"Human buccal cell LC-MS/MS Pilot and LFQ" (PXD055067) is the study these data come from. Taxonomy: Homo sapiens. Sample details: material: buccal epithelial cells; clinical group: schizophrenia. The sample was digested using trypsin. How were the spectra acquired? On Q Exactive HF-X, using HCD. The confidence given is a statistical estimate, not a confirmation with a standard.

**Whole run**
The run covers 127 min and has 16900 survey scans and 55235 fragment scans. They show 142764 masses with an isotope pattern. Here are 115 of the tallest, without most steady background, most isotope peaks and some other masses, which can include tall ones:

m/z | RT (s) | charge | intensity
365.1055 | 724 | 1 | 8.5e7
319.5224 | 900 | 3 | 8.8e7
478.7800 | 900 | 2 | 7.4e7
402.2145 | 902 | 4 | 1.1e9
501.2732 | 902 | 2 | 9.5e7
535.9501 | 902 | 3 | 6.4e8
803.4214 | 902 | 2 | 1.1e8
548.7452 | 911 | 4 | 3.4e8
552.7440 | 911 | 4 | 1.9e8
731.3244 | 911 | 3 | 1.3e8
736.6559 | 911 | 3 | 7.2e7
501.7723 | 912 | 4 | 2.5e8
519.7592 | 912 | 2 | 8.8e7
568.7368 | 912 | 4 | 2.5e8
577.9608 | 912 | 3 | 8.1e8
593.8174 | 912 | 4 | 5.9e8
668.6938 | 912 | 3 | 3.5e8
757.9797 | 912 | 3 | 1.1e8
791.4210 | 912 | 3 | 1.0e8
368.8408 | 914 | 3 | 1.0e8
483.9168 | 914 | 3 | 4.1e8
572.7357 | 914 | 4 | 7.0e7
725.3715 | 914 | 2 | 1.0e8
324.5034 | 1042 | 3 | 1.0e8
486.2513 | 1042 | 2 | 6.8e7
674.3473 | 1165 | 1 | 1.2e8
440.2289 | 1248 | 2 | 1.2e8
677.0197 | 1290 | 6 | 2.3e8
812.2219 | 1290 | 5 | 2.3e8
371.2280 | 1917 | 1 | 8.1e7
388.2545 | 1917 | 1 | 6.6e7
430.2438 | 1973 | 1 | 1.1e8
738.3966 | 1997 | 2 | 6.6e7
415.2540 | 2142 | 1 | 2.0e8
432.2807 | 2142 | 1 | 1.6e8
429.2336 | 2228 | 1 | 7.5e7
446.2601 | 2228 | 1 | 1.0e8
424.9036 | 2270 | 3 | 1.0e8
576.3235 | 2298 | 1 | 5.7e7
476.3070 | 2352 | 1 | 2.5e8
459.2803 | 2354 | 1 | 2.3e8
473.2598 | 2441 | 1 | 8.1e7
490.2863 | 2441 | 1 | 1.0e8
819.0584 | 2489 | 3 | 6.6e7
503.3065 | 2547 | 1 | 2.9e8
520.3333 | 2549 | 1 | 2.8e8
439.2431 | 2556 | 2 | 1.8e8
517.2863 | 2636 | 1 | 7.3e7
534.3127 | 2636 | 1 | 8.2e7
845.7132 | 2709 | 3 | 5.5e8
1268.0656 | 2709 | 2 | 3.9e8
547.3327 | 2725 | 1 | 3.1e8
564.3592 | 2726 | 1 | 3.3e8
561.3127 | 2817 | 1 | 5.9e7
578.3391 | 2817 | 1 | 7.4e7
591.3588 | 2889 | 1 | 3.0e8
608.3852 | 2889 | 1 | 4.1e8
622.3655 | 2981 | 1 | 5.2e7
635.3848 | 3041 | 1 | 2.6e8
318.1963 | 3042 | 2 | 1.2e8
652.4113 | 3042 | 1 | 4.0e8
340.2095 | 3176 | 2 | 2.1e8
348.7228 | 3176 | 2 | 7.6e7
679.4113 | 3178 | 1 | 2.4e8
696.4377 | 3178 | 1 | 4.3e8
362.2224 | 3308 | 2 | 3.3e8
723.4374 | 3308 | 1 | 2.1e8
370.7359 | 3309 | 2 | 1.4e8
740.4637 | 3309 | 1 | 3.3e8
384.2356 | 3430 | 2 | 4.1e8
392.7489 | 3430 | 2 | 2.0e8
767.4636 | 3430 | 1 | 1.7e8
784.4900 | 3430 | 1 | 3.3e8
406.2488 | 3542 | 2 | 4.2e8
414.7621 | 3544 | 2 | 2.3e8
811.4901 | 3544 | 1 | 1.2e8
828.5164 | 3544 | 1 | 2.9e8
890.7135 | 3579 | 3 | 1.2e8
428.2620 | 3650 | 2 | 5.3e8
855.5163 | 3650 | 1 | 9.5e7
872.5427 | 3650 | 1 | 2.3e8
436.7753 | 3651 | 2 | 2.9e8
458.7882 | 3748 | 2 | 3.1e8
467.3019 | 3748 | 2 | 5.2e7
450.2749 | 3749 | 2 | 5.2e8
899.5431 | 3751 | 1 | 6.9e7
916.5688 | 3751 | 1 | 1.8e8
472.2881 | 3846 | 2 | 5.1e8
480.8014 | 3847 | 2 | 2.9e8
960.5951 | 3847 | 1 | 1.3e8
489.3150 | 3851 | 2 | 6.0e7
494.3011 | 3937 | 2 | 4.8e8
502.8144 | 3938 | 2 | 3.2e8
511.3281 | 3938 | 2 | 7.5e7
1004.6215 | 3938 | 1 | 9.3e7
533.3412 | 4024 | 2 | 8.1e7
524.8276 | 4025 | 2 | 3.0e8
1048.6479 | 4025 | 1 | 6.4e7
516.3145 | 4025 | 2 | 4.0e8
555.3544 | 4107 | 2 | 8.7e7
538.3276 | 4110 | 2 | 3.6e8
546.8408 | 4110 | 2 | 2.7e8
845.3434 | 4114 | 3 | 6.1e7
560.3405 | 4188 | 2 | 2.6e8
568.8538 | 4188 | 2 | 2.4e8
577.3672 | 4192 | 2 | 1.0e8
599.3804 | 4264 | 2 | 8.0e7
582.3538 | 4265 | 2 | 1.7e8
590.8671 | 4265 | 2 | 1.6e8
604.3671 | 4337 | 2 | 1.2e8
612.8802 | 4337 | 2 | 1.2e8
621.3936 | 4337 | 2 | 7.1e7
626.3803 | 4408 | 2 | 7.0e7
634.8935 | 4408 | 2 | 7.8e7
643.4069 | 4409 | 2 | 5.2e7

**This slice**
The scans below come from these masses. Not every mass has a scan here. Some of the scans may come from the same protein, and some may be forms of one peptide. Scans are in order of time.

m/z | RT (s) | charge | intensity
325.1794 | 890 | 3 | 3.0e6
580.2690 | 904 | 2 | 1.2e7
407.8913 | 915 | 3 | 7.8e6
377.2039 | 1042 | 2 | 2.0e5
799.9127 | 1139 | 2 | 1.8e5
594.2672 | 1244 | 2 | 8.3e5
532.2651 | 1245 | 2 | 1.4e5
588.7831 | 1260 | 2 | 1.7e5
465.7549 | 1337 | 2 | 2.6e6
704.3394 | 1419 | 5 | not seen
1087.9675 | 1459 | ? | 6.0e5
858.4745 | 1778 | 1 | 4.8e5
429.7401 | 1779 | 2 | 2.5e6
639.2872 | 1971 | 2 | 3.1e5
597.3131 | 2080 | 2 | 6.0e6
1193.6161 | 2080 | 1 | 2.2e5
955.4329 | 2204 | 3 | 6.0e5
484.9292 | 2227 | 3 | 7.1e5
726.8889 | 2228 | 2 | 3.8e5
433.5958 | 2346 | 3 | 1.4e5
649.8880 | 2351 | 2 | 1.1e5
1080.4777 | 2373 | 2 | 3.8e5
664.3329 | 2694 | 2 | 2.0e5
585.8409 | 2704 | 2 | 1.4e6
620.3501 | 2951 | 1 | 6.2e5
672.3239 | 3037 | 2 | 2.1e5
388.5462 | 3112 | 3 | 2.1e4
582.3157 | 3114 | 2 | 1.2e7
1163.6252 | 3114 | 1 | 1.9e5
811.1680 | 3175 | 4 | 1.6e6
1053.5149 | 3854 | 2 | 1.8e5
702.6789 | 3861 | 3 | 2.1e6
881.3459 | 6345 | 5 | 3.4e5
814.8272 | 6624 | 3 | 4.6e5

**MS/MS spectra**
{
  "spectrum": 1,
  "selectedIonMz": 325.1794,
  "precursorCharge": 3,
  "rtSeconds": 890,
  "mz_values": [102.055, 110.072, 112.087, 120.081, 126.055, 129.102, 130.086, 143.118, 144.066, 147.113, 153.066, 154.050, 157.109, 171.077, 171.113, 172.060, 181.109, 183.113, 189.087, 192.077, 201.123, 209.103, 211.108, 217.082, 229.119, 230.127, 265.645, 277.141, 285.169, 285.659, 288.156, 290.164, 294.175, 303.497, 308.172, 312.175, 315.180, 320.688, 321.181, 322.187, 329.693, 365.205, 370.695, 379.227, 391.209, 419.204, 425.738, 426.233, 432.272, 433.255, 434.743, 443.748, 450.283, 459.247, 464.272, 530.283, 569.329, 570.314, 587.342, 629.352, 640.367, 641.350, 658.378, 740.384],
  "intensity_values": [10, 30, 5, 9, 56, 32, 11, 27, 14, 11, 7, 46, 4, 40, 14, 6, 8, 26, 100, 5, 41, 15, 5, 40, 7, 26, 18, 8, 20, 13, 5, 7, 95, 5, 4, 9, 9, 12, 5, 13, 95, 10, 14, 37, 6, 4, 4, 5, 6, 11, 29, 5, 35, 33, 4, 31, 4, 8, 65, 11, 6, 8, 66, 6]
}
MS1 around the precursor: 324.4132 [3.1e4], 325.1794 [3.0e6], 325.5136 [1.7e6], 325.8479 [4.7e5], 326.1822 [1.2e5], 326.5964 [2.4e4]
Top candidate: SEVAHRFK
Match probability: 0.98
Interpreted peaks: 189.087 = a2; 294.175 = y4^2; 329.693 = y5^2; 658.378 = y5; 587.342 = y4; 201.123 = int. EV-CO; 217.082 = b2; 379.227 = y6^2; 450.283 = y3; 129.102 = y1-H2O; 110.072 = immonium H; 434.743 = y7-H2O^2; 143.118 = int. VA-CO; 209.103 = int. AH; 171.113 = int. VA; 285.659 = y4-NH3^2; 130.086 = y1-NH3; 433.255 = y3-NH3; 147.113 = y1; 102.055 = immonium E; 365.205 = int. AHR; 120.081 = immonium F; 641.350 = y5-NH3; 181.109 = int. AH-CO; 570.314 = y4-NH3; 229.119 = int. EV; 432.272 = y3-H2O; 321.181 = y5-NH3^2; 443.748 = y7^2; 288.156 = a3; 211.108 = int. EV-H2O; 112.087 = immonium R-NH3; 464.272 = int. VAHR; 569.329 = y4-H2O; 308.172 = int. VAH

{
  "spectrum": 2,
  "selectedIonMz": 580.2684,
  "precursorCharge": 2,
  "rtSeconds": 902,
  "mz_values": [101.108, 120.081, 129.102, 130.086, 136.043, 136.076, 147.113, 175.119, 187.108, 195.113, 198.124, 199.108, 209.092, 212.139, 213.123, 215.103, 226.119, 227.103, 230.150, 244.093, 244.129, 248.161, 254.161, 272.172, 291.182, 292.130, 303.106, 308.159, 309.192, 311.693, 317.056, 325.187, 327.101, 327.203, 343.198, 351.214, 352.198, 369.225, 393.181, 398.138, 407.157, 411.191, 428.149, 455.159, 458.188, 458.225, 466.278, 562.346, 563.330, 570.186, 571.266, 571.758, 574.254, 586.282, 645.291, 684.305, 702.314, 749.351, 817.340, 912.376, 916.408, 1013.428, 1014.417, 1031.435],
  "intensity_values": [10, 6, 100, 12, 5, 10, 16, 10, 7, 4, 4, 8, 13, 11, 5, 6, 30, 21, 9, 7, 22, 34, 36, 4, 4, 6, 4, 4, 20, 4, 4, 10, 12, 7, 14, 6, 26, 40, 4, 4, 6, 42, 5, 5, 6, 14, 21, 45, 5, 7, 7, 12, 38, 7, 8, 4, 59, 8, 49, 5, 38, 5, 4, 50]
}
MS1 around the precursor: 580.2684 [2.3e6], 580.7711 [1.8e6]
Top candidate: KDVDGAYM[+31.9898]TK
Match probability: 0.90
Interpreted peaks: 129.102 = y1-H2O; 702.314 = y6; 1031.435 = y9; 817.340 = y7; 411.191 = y3; 574.254 = y4; 916.408 = y8; 248.161 = y2; 226.119 = b2-H2O; 244.129 = b2; 227.103 = b2-NH3; 147.113 = y1; 343.198 = b3; 458.225 = b4; 327.101 = int. YM[+31.9898]; 571.758 = p-NH3^2; 130.086 = y1-NH3; 136.076 = immonium Y; 325.187 = b3-H2O; 101.108 = a1; 230.150 = y2-H2O; 645.291 = y5; 749.351 = b7; 586.282 = b6; 571.266 = p-H2O^2; 187.108 = int. DV-CO; 244.093 = int. DGA; 407.157 = int. DGAY; 292.130 = int. GAY; 215.103 = int. DV; 1013.428 = b9; 912.376 = b8; 455.159 = int. GAYM[+31.9898]; 428.149 = int. YM[+31.9898]T; 393.181 = y3-H2O; 398.138 = int. AYM[+31.9898]; 684.305 = y6-H2O; 1014.417 = y9-NH3

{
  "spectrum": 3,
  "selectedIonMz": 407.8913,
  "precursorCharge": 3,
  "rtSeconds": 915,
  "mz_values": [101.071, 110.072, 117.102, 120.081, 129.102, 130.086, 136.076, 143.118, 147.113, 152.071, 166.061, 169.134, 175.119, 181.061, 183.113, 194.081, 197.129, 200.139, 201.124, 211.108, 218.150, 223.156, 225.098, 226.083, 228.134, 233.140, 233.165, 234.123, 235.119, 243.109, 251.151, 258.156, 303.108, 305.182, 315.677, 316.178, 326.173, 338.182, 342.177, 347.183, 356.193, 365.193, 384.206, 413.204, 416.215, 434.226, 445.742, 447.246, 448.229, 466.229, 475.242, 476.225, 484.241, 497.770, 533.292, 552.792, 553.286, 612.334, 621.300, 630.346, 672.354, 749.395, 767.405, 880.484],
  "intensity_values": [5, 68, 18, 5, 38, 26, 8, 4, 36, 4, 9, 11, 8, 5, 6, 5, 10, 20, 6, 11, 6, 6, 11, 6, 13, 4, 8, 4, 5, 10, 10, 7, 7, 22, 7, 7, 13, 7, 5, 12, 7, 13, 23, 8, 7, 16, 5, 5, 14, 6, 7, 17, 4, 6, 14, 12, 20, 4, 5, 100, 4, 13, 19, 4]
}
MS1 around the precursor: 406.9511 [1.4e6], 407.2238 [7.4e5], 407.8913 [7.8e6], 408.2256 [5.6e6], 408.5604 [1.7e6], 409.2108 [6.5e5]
Top candidate: VQNIHPVESAK
Match probability: 0.99
Interpreted peaks: 630.346 = y6; 110.072 = immonium H; 129.102 = y1-H2O; 147.113 = y1; 130.086 = y1-NH3; 384.206 = y7^2; 305.182 = y3; 200.139 = a2; 553.286 = y10-NH3^2; 767.405 = y7; 434.226 = y4; 533.292 = y5; 365.193 = int. NIH; 228.134 = b2; 749.395 = y7-H2O; 326.173 = int. PVE; 552.792 = y10-H2O^2; 169.134 = int. PV-CO; 211.108 = b2-NH3; 243.109 = int. QN; 251.151 = int. IH; 197.129 = int. PV; 413.204 = int. PVES; 416.215 = y4-H2O; 356.193 = int. QNI; 315.677 = y6^2; 497.770 = y9^2; 223.156 = int. IH-CO; 201.124 = y2-NH3; 218.150 = y2; 235.119 = int. HP; 342.177 = b3; 101.071 = immonium Q; 612.334 = y6-H2O; 484.241 = int. PVESA; 880.484 = y8

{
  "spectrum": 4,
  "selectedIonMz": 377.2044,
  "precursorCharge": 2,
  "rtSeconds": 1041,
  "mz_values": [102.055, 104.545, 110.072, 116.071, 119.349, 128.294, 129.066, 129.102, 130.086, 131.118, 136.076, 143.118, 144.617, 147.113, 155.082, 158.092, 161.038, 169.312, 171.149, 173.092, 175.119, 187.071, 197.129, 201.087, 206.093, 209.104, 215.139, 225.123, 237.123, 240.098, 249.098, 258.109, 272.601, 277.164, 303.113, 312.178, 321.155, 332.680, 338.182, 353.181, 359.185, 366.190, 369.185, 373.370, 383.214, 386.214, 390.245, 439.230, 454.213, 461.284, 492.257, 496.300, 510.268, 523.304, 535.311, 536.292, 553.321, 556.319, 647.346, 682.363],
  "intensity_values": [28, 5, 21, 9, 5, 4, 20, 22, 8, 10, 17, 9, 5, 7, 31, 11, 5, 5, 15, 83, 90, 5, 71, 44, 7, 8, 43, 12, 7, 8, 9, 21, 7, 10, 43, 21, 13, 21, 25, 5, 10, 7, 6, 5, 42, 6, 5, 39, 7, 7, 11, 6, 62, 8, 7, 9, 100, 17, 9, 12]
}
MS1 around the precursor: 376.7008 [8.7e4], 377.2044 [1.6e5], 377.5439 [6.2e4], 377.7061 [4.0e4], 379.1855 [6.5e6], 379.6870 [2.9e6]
Top candidate: AEGLAHR
Match probability: 0.99
Interpreted peaks: 553.321 = y5; 175.119 = y1; 173.092 = a2; 201.087 = b2; 383.214 = y3; 102.055 = immonium E; 258.109 = b3; 332.680 = y6-H2O^2; 110.072 = immonium H; 312.178 = y2; 682.363 = y6; 158.092 = y1-NH3; 277.164 = y5^2; 536.292 = y5-NH3; 240.098 = b3-H2O; 209.104 = int. AH; 366.190 = y3-NH3; 496.300 = y4; 353.181 = b4-H2O; 187.071 = int. EG

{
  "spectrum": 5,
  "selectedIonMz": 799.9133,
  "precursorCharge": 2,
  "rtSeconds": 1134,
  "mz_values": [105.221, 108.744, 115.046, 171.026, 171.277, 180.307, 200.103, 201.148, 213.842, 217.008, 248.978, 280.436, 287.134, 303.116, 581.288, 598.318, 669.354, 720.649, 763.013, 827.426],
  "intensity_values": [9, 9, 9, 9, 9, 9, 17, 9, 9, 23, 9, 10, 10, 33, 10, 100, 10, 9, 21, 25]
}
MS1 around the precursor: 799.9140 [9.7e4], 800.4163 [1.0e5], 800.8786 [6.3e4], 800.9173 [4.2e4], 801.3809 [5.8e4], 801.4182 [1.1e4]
Top candidate: AQSAGTVRSAAPPQEK at M+1
Match probability: 0.65
Next best: another sequence or form (0.35)
Interpreted peaks: 598.318 = y5; 827.426 = y8; 200.103 = b2; 287.134 = b3; 581.288 = y5-NH3; 669.354 = y6

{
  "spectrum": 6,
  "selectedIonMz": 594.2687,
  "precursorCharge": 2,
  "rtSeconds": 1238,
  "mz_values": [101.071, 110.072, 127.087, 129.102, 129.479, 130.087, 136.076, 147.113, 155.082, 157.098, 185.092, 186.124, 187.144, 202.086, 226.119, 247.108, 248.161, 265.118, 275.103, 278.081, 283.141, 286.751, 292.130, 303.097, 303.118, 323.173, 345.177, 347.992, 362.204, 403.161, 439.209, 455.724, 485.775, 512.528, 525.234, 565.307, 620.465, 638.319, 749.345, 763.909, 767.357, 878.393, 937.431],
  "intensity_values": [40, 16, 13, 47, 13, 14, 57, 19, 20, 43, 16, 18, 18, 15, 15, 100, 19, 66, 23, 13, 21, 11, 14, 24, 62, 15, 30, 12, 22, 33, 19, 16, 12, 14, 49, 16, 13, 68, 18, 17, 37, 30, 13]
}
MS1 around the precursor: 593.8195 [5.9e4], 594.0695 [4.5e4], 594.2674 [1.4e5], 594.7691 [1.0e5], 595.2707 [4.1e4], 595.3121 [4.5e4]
Top candidate: EYQELM[+31.9898]NTK
Match probability: 0.90
Interpreted peaks: 638.319 = y5; 265.118 = a2; 136.076 = immonium Y; 525.234 = y4; 129.102 = y1-H2O; 101.071 = immonium Q; 767.357 = y6; 403.161 = b3-H2O; 345.177 = y3-NH3; 878.393 = y7-NH3; 275.103 = b2-H2O; 362.204 = y3; 439.209 = y7-H2O^2; 147.113 = y1; 248.161 = y2; 749.345 = y6-H2O; 130.087 = y1-NH3; 292.130 = int. YQ; 278.081 = int. M[+31.9898]N

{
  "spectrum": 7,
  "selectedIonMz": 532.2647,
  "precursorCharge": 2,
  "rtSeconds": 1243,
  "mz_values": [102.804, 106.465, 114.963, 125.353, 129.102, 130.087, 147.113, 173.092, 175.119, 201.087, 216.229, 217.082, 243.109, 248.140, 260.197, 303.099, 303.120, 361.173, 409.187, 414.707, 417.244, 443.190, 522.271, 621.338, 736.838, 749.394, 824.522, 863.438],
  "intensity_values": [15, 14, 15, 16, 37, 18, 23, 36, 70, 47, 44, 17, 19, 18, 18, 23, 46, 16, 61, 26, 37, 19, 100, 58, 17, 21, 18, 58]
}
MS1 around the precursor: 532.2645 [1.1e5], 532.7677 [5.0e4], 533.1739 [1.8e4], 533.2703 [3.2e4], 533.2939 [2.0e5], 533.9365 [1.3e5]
Top candidate: AENQVLAM[+31.9898]R
Match probability: 0.85
Next best: another sequence or form (0.15)
Interpreted peaks: 522.271 = y4; 175.119 = y1; 409.187 = y3; 621.338 = y5; 863.438 = y7; 201.087 = b2; 173.092 = a2; 749.394 = y6; 243.109 = int. NQ; 443.190 = b4

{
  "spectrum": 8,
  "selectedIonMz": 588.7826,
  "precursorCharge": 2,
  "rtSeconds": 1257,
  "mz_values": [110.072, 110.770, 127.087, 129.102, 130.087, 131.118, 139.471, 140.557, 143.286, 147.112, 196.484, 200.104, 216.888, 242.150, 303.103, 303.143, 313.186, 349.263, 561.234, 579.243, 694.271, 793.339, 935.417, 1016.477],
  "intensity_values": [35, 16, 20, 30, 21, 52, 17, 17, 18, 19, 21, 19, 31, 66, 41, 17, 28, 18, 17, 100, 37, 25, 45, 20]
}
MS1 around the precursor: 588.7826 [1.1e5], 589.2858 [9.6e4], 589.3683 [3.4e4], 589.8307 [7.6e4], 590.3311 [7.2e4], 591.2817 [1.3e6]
Top candidate: LQAAVDGPM[+31.9898]DK
Match probability: 0.85
Next best: another sequence or form (0.15)
Interpreted peaks: 579.243 = y5; 242.150 = b2; 935.417 = y9; 694.271 = y6; 129.102 = y1-H2O; 313.186 = b3; 793.339 = y7; 130.087 = y1-NH3; 200.104 = int. QA; 147.112 = y1; 561.234 = y5-H2O

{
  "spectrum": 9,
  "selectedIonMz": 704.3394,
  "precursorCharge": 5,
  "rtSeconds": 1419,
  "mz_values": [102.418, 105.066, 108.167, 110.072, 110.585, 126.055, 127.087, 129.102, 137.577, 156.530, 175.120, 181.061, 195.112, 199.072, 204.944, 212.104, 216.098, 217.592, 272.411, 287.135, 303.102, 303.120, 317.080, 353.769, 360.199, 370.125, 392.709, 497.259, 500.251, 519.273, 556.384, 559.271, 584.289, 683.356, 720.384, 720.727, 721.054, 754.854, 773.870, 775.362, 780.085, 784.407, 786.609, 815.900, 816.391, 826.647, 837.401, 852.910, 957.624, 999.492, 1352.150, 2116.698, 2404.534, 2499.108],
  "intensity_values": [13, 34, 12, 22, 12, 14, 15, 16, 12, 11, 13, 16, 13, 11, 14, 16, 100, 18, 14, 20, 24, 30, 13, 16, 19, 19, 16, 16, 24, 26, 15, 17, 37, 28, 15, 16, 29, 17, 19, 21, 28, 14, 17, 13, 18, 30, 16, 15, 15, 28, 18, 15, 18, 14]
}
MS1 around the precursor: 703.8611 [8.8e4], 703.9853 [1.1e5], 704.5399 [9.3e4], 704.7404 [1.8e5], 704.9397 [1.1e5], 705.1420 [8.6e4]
Top candidate: SQAVTGGHTQIQAGSHTETVEQDRSQTVSHGGAR
Match probability: 0.90
Interpreted peaks: 216.098 = b2; 584.289 = y6; 683.356 = y7; 999.492 = y10; 500.251 = y10^2; 110.072 = immonium H; 287.135 = b3; 360.199 = y4; 497.259 = y5; 392.709 = y8^2; 784.407 = y8; 175.120 = y1; 199.072 = b2-NH3

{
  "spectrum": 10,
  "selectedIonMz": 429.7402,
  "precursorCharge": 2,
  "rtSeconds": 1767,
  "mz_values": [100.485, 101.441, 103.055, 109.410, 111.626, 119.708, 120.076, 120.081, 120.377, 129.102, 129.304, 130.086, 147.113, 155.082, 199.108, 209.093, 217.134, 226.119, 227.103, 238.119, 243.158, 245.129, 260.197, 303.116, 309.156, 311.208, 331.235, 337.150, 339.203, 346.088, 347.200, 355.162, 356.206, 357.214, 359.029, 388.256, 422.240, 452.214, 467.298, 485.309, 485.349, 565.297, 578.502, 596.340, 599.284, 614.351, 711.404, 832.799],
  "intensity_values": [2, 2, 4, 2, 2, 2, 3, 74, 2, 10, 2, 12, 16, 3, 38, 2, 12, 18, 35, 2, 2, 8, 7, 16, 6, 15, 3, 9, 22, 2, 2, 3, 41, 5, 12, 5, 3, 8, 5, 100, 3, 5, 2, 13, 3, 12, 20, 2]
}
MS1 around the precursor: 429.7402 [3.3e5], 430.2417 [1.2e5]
Top candidate: FPEPGAIK
Match probability: 0.99
Interpreted peaks: 485.309 = y5; 120.081 = immonium F; 356.206 = y7^2; 199.108 = int. PE-CO; 227.103 = int. PE; 339.203 = int. PGAI; 711.404 = y7; 226.119 = int. PGA; 147.113 = y1; 596.340 = y6-H2O; 614.351 = y6; 217.134 = a2; 130.086 = y1-NH3; 129.102 = y1-H2O; 452.214 = int. PEPGA; 245.129 = b2; 260.197 = y2; 565.297 = int. PEPGAI; 388.256 = y4; 331.235 = y3; 155.082 = int. PG; 599.284 = b6; 355.162 = int. EPGA; 347.200 = y7-H2O^2; 243.158 = y5^2; 209.093 = int. PE-H2O

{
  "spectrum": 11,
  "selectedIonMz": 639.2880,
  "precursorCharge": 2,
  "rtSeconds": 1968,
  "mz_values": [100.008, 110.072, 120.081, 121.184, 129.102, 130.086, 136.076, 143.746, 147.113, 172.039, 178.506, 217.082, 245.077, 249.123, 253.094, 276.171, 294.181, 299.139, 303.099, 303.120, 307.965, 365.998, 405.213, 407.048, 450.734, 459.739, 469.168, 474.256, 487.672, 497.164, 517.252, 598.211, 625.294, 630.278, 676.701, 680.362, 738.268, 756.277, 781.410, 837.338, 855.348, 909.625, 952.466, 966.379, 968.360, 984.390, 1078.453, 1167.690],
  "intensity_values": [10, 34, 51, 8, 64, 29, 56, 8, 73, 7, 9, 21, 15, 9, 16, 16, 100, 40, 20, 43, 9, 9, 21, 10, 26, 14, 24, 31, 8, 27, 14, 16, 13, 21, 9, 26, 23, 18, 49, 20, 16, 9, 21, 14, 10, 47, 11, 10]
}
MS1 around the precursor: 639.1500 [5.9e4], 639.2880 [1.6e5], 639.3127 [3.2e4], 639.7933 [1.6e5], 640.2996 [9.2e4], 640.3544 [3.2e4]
Top candidate: DEDHTGTVEFK
Match probability: 0.99
Interpreted peaks: 294.181 = y2; 147.113 = y1; 129.102 = y1-H2O; 120.081 = immonium F; 781.410 = y7; 984.390 = b9; 110.072 = immonium H; 130.086 = y1-NH3; 497.164 = b4; 680.362 = y6; 450.734 = y8-H2O^2; 469.168 = a4; 738.268 = b7-H2O; 405.213 = y3-H2O; 217.082 = a2; 630.278 = p-H2O^2; 837.338 = b8-H2O; 756.277 = b7; 253.094 = int. DH; 276.171 = y2-H2O; 598.211 = b5; 855.348 = b8; 245.077 = b2; 459.739 = y8^2; 966.379 = b9-H2O; 517.252 = y9^2

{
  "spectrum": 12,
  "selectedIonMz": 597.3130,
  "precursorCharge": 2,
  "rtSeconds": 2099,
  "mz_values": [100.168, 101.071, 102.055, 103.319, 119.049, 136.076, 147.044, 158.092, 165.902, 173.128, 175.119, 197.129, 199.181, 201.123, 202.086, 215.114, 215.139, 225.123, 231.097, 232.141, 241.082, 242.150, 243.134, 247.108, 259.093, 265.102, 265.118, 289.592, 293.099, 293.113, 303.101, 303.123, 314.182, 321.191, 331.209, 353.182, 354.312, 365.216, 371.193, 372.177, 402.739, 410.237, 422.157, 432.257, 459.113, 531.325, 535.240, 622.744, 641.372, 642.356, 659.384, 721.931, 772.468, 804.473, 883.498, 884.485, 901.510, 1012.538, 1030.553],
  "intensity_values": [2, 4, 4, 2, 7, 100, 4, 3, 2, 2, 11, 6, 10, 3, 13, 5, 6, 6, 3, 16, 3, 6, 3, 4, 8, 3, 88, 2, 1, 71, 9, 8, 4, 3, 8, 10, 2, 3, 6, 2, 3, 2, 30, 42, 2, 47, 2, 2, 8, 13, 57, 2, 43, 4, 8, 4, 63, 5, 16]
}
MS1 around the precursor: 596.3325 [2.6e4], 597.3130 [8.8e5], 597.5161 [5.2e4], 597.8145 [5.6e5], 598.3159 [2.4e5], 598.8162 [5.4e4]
Top candidate: YEELQVTVGR
Match probability: 0.99
Interpreted peaks: 136.076 = immonium Y; 265.118 = a2; 293.113 = b2; 901.510 = y8; 659.384 = y6; 531.325 = y5; 772.468 = y7; 432.257 = y4; 422.157 = b3; 1030.553 = y9; 232.141 = y2; 642.356 = y6-NH3; 175.119 = y1; 353.182 = int. ELQ-H2O; 259.093 = int. EE; 331.209 = y3; 883.498 = y8-H2O; 641.372 = y6-H2O; 242.150 = int. LQ; 225.123 = int. EL-H2O; 215.139 = int. EL-CO; 371.193 = int. ELQ; 215.114 = y2-NH3; 1012.538 = y9-H2O; 102.055 = immonium E; 101.071 = immonium Q; 314.182 = y3-NH3; 884.485 = y8-NH3; 241.082 = int. EE-H2O; 158.092 = y1-NH3; 243.134 = int. EL; 321.191 = y6-H2O^2; 201.123 = int. VT; 231.097 = int. EE-CO; 535.240 = b4; 372.177 = int. EEL; 173.128 = int. VT-CO

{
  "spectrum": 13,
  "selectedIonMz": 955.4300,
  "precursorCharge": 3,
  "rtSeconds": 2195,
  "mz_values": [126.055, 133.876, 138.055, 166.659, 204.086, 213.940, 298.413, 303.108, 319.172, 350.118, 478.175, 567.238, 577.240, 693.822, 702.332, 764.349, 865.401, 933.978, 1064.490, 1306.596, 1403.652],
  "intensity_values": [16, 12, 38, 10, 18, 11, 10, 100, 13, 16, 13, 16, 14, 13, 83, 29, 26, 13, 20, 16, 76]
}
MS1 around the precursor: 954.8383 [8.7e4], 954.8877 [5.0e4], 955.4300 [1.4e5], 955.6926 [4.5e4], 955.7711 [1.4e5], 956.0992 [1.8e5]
Top candidate: W[+31.9898]MQVSNPEAGETVPGGQAQTGASTESGR
Match probability: 0.25
Next best: WM[+31.9898]QVSNPEAGETVPGGQAQTGASTESGR (0.15); another sequence or form (0.60)
Localization is not certain.
Interpreted peaks for the first candidate: 702.332 = y15^2; 1403.652 = y15; 764.349 = y8; 865.401 = y9; 1064.490 = y11; 350.118 = b2; 1306.596 = y14; 577.240 = b4; 319.172 = y3; 478.175 = b3; 693.822 = y15-NH3^2

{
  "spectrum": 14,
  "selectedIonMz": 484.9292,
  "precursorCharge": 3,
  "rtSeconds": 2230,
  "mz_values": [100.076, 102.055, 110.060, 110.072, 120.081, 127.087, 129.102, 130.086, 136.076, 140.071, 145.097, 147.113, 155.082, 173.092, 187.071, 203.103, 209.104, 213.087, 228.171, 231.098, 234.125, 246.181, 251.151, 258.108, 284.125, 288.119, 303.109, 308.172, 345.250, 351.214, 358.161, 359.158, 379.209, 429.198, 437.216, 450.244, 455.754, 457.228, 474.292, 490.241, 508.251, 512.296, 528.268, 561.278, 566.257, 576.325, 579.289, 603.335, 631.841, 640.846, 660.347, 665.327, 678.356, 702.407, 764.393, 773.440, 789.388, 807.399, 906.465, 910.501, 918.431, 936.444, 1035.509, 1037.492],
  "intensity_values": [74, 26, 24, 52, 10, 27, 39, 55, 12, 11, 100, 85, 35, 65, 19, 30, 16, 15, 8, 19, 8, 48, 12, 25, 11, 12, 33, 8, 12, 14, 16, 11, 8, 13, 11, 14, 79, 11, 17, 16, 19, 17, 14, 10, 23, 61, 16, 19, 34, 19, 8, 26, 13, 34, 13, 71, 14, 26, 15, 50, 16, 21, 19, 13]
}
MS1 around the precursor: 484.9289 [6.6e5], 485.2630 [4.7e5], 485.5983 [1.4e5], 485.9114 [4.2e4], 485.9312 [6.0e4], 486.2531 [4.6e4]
Top candidate: ATEGAIHAVEEVVK
Match probability: 0.99
Interpreted peaks: 145.097 = a2; 147.113 = y1; 455.754 = y8^2; 773.440 = y7; 173.092 = b2; 576.325 = y11^2; 130.086 = y1-NH3; 110.072 = immonium H; 910.501 = y8; 246.181 = y2; 129.102 = y1-H2O; 155.082 = b2-H2O; 702.407 = y6; 631.841 = y12-H2O^2; 203.103 = int. TE-CO; 102.055 = immonium E; 258.108 = int. EGA; 640.846 = y12^2; 231.098 = int. TE; 187.071 = int. EG; 603.335 = y5; 512.296 = y9^2; 474.292 = y4; 490.241 = b10^2; 358.161 = int. VEE; 209.104 = int. HA; 213.087 = int. TE-H2O; 429.198 = int. AVEE; 251.151 = int. IH; 345.250 = y3; 288.119 = int. TEG; 284.125 = b3-H2O; 457.228 = int. VEEV; 359.158 = b4; 437.216 = int. HAVE; 308.172 = int. HAV; 228.171 = y2-H2O; 379.209 = int. GAIH

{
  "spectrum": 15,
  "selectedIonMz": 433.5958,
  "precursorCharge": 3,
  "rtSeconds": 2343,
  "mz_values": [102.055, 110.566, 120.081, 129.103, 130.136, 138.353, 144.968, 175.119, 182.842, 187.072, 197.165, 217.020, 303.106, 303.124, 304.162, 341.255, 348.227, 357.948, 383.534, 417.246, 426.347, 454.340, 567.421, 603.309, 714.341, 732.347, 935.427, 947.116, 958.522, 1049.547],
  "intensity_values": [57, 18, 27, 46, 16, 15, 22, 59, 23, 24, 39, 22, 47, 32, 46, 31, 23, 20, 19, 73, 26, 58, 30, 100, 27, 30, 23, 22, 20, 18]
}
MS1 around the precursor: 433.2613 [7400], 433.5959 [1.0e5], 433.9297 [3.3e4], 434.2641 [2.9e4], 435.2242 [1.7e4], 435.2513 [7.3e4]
Top candidate: KLVILEGELER
Match probability: 0.99
Interpreted peaks: 603.309 = y5; 417.246 = y3; 175.119 = y1; 454.340 = b4; 102.055 = immonium E; 304.162 = y2; 341.255 = b3; 732.347 = y6; 567.421 = b5; 714.341 = y6-H2O; 426.347 = a4; 187.072 = int. EG; 958.522 = y8

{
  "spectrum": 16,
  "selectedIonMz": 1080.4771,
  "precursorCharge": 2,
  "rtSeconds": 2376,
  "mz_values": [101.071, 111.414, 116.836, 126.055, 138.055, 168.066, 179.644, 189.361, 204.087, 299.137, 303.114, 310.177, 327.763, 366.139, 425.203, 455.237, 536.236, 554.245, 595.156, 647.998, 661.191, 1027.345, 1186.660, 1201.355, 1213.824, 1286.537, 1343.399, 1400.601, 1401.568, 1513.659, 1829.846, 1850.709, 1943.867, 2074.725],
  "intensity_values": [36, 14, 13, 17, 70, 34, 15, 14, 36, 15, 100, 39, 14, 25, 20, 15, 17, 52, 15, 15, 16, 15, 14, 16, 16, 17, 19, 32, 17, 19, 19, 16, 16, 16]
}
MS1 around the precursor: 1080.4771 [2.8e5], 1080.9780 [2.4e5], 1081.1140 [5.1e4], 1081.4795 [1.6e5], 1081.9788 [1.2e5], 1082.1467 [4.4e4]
Top candidate: TSQNSELNNM[+31.9898]QDLVEDYK
Match probability: 0.35
Next best: another sequence or form (0.65)
Interpreted peaks: 554.245 = y4; 310.177 = y2; 101.071 = immonium Q; 1400.601 = y11; 425.203 = y3; 536.236 = y4-H2O; 299.137 = b3-H2O

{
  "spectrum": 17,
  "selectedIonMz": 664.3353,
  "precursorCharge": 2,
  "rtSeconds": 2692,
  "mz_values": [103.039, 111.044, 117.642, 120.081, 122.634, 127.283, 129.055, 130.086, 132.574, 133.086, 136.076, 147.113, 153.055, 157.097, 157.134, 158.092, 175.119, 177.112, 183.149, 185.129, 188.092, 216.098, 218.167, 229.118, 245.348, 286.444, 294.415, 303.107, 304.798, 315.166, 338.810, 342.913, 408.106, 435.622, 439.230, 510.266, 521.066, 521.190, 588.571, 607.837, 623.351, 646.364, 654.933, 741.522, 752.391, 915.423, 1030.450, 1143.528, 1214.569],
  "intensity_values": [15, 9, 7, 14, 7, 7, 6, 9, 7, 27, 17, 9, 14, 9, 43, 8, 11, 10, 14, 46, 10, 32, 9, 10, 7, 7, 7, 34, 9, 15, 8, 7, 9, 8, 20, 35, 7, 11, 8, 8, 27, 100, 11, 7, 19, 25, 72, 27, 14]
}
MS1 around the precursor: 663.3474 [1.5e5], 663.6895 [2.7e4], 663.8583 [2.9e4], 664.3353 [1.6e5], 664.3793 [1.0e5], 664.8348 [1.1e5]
Top candidate: LALDM[+31.9898]EIATYR
Match probability: 0.90
Interpreted peaks: 1030.450 = y8; 185.129 = b2; 157.134 = a2; 510.266 = y4; 623.351 = y5; 1143.528 = y9; 915.423 = y7; 439.230 = y3; 752.391 = y6; 136.076 = immonium Y; 1214.569 = y10; 175.119 = y1; 521.190 = int. LDM[+31.9898]E; 229.118 = int. LD; 408.106 = int. DM[+31.9898]E; 158.092 = y1-NH3

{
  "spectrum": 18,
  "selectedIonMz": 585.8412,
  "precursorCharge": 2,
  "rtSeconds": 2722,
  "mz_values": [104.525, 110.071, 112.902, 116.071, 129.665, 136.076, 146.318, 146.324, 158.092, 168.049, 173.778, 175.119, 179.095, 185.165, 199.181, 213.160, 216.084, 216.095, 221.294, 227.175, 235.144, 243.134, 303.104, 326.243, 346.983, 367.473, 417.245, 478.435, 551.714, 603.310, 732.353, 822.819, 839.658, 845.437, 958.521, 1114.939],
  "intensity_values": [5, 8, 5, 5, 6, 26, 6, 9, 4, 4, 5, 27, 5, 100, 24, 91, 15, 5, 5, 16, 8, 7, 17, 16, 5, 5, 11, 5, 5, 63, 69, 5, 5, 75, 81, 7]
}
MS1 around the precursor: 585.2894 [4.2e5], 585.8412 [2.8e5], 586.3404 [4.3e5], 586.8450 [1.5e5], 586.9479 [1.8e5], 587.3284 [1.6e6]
Against scan 15, the neutral mass is about 128.10 Da lighter. Recurring here: scan 15's y1, y3, y5, y6 and y8. Shifted by that mass: that scan's b3 to 213.160 (b2 here), b4 to 326.243 (b3 here).
Top candidate: LVILEGELER
Match probability: 0.99
Interpreted peaks: 185.165 = a2; 213.160 = b2; 958.521 = y8; 845.437 = y7; 732.353 = y6; 603.310 = y5; 175.119 = y1; 199.181 = int. IL-CO; 326.243 = b3; 227.175 = int. IL; 417.245 = y3; 243.134 = int. LE; 158.092 = y1-NH3

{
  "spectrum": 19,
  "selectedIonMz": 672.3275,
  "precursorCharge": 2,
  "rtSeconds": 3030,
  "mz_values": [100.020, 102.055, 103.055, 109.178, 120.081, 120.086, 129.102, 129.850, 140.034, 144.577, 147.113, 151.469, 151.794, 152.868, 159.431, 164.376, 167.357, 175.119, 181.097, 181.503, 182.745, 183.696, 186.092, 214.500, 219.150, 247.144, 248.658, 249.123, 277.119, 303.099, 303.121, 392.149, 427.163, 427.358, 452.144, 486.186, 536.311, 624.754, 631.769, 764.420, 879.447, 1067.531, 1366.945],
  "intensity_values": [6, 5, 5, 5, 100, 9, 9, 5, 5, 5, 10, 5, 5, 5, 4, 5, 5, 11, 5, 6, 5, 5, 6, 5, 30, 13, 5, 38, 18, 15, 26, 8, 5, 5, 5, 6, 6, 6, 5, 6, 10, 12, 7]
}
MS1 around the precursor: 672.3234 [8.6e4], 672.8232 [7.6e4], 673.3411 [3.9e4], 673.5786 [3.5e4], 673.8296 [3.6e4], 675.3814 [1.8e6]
Top candidate: FESTDLDM[+31.9898]LIK
Match probability: 0.90
Interpreted peaks: 120.081 = immonium F; 249.123 = a2; 277.119 = b2; 1067.531 = y9; 147.113 = y1; 879.447 = y7; 129.102 = y1-H2O; 392.149 = int. LDM[+31.9898]; 536.311 = y4; 764.420 = y6; 102.055 = immonium E

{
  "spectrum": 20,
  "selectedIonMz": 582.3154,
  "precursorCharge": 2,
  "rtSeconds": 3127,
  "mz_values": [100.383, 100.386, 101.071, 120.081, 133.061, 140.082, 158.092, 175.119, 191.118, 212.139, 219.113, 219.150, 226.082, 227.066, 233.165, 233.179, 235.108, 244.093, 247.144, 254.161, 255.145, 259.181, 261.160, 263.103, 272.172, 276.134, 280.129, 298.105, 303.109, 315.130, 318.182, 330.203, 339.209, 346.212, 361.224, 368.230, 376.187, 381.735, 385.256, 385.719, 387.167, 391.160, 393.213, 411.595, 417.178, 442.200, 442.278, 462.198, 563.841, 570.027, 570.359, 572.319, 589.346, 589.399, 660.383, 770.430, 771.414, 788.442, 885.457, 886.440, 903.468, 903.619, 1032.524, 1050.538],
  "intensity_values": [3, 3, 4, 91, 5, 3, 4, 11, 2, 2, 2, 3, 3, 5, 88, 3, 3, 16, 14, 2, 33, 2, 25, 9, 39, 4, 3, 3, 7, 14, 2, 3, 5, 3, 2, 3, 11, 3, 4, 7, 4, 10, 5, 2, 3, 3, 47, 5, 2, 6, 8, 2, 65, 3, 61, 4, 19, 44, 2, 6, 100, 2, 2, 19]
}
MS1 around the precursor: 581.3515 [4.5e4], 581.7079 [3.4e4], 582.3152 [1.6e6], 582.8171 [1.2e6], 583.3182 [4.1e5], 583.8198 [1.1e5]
Top candidate: LFDQAFGLPR
Match probability: 0.99
Interpreted peaks: 903.468 = y8; 120.081 = immonium F; 233.165 = a2; 589.346 = y5; 660.383 = y6; 442.278 = y4; 788.442 = y7; 272.172 = y2; 255.145 = y2-NH3; 261.160 = b2; 771.414 = y7-NH3; 1050.538 = y9; 244.093 = int. DQ; 315.130 = int. DQA; 376.187 = b3; 175.119 = y1; 391.160 = int. FDQ; 263.103 = int. FD; 886.440 = y8-NH3; 462.198 = int. FDQA; 385.256 = y3; 276.134 = int. AFG; 101.071 = immonium Q; 158.092 = y1-NH3; 368.230 = y3-NH3; 235.108 = int. FD-CO; 254.161 = y2-H2O; 219.113 = int. AF; 572.319 = y5-NH3; 318.182 = int. FGL; 885.457 = y8-H2O; 191.118 = int. AF-CO; 1032.524 = y9-H2O

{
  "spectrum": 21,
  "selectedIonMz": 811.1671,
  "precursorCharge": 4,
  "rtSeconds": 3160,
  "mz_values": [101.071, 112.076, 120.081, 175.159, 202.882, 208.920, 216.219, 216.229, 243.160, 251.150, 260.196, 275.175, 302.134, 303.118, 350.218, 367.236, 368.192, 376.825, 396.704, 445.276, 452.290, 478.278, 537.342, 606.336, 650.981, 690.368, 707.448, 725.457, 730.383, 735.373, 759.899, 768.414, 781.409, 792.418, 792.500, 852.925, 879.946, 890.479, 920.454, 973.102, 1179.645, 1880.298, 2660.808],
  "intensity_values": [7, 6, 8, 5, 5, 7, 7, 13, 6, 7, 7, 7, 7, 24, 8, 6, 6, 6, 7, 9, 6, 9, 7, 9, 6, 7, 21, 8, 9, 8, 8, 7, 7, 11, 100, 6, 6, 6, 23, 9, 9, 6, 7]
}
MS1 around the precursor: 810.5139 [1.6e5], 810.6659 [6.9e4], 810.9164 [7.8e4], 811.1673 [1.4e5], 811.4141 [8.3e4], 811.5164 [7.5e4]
Top candidate: HLVQQEGQLEQQ[+0.9840]ERQVEHLEQQVGQLK at M+2
Match probability: 0.35
Next best: HLVQQEGQLEQ[+0.9840]QERQVEHLEQQVGQLK at M+2 (0.30); HLVQQEGQLEQQERQ[+0.9840]VEHLEQQVGQLK at M+2 (0.15); HLVQQEGQLEQQERQVEHLEQQVGQLK at M+3 (0.05); another sequence or form (0.15)
A deamidated peptide is hard to tell from a heavier isotope of the unmodified one.
Interpreted peaks for the first candidate: 920.454 = b8; 1179.645 = y10; 606.336 = b5; 478.278 = b4; 445.276 = y4; 759.899 = y13-NH3^2; 350.218 = b3; 735.373 = b6; 101.071 = immonium Q; 768.414 = y13^2; 251.150 = b2; 260.196 = y2; 396.704 = b7^2; 852.925 = b14^2; 368.192 = b6^2

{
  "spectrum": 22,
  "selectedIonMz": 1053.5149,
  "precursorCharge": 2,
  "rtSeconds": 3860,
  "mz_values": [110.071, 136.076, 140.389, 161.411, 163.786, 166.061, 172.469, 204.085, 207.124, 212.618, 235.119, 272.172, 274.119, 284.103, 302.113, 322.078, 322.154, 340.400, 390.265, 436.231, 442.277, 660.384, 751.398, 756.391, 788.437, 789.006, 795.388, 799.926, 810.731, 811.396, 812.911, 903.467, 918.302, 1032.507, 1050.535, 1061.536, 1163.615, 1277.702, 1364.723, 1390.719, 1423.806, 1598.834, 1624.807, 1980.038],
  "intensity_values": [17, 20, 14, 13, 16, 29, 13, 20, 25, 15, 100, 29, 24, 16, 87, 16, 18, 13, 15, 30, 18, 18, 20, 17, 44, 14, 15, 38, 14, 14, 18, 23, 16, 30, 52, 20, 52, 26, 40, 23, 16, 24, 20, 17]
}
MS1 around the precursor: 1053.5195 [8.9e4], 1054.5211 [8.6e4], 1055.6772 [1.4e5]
Top candidate: DWYPHSRLFDQAFGLPR at M+1
Match probability: 0.90
Interpreted peaks: 302.113 = b2; 1050.535 = y9; 1163.615 = y10; 788.437 = y7; 272.172 = y2; 274.119 = a2; 903.467 = y8; 136.076 = immonium Y; 660.384 = y6; 442.277 = y4; 322.154 = int. PHS; 110.071 = immonium H; 284.103 = b2-H2O

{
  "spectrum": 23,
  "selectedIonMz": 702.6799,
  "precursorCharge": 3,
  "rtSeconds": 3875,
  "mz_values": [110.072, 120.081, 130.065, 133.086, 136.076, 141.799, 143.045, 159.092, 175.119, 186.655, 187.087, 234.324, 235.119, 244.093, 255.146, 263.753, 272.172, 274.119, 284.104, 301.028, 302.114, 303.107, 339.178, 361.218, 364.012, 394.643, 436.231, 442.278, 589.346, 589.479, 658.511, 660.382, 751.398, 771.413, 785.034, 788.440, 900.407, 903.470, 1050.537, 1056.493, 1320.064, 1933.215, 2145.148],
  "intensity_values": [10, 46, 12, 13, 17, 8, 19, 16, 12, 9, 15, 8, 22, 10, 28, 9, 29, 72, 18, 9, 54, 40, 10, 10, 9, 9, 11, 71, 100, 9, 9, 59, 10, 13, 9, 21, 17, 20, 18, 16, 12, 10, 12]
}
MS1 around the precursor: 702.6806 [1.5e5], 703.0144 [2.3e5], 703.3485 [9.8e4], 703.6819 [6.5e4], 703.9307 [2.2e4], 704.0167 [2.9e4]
Top candidate: DWYPHSRLFDQAFGLPR at M+1
Match probability: 0.90
Interpreted peaks: 589.346 = y5; 274.119 = a2; 442.278 = y4; 660.382 = y6; 302.114 = b2; 120.081 = immonium F; 272.172 = y2; 255.146 = y2-NH3; 235.119 = int. PH; 788.440 = y7; 903.470 = y8; 284.104 = b2-H2O; 1050.537 = y9; 136.076 = immonium Y; 159.092 = immonium W; 771.413 = y7-NH3; 175.119 = y1; 110.072 = immonium H; 244.093 = int. DQ

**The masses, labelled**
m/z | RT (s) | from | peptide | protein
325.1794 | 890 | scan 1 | SEVAHRFK | ALB
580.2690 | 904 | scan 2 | KDVDGAYM[+31.9898]TK | KRT1 (or a close relative), a contaminant
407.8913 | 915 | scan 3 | VQNIHPVESAK | NUCB2
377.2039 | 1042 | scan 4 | AEGLAHR | FAM25A
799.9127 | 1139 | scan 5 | AQSAGTVRSAAPPQEK at M+1 (uncertain) | CAST, if the peptide is right
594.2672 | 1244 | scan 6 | EYQELM[+31.9898]NTK | KRT5 (or a close relative), a contaminant
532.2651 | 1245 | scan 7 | AENQVLAM[+31.9898]R | BCAP31
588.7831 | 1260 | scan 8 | LQAAVDGPM[+31.9898]DK | BCAP31
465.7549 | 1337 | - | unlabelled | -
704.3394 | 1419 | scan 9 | SQAVTGGHTQIQAGSHTETVEQDRSQTVSHGGAR | CRNN
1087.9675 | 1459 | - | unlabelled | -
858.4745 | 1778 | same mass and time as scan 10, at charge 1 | FPEPGAIK | SPRR3
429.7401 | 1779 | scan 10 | FPEPGAIK | SPRR3
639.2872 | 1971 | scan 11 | DEDHTGTVEFK | CRNN
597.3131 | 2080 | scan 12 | YEELQVTVGR | KRT2 (or a close relative), a contaminant
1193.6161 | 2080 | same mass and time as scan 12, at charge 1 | YEELQVTVGR | KRT2 (or a close relative), a contaminant
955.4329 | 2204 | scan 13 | W[+31.9898]MQVSNPEAGETVPGGQAQTGASTESGR (only a guess) | CRNN, if the peptide is right
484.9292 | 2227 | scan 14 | ATEGAIHAVEEVVK | FAM25A
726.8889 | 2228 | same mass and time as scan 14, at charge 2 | ATEGAIHAVEEVVK | FAM25A
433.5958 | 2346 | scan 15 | KLVILEGELER | TPM4 (or a close relative)
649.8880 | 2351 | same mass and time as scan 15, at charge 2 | KLVILEGELER | TPM4 (or a close relative)
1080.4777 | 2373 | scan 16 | TSQNSELNNM[+31.9898]QDLVEDYK (only a guess) | KRT2 (or a close relative), a contaminant, if the peptide is right
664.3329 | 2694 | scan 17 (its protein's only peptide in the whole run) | LALDM[+31.9898]EIATYR | KRT71 (or a close relative), a contaminant (rests on one peptide)
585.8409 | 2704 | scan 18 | LVILEGELER | TPM4 (or a close relative)
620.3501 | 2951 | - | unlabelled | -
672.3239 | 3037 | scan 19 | FESTDLDM[+31.9898]LIK | NUCB2
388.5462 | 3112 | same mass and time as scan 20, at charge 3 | LFDQAFGLPR | HSPB1
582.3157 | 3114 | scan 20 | LFDQAFGLPR | HSPB1
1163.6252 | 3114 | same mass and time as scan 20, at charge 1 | LFDQAFGLPR | HSPB1
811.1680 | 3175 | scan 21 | HLVQQEGQLEQQ[+0.9840]ERQVEHLEQQVGQLK at M+2 (uncertain) | IVL
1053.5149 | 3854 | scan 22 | DWYPHSRLFDQAFGLPR at M+1 | HSPB1
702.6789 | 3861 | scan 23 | DWYPHSRLFDQAFGLPR at M+1 | HSPB1
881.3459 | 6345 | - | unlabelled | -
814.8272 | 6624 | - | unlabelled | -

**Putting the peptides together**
- Scans 3 and 19: 2 peptides of Nucleobindin-2 (NUCB2, P80303). These scans cover residues 34-44 and 150-160 of its 420 residues.
- Scans 4 and 14: 2 peptides of Protein FAM25A (FAM25A, B3EWG3). These scans cover residues 10-16 and 20-33 of its 89 residues.
- Scans 7 and 8: 2 peptides of B-cell receptor-associated protein 31 (BCAP31, P51572). These scans cover residues 205-213 and 233-243 of its 246 residues.
- Scans 9 and 11: 2 peptides of Cornulin (CRNN, Q9UBG3). These scans cover residues 62-72 and 339-372 of its 495 residues. Scan 13 may belong here too.
- Scans 15 and 18: 2 peptides of Isoform 2 of Tropomyosin alpha-4 chain (TPM4, P67936-2). These scans cover residues 168-178 of its 284 residues. Each could also come from a close relative.
- Scans 20, 22 and 23: 2 peptides of Heat shock protein beta-1 (HSPB1, P04792). These scans cover residues 21-37 of its 205 residues.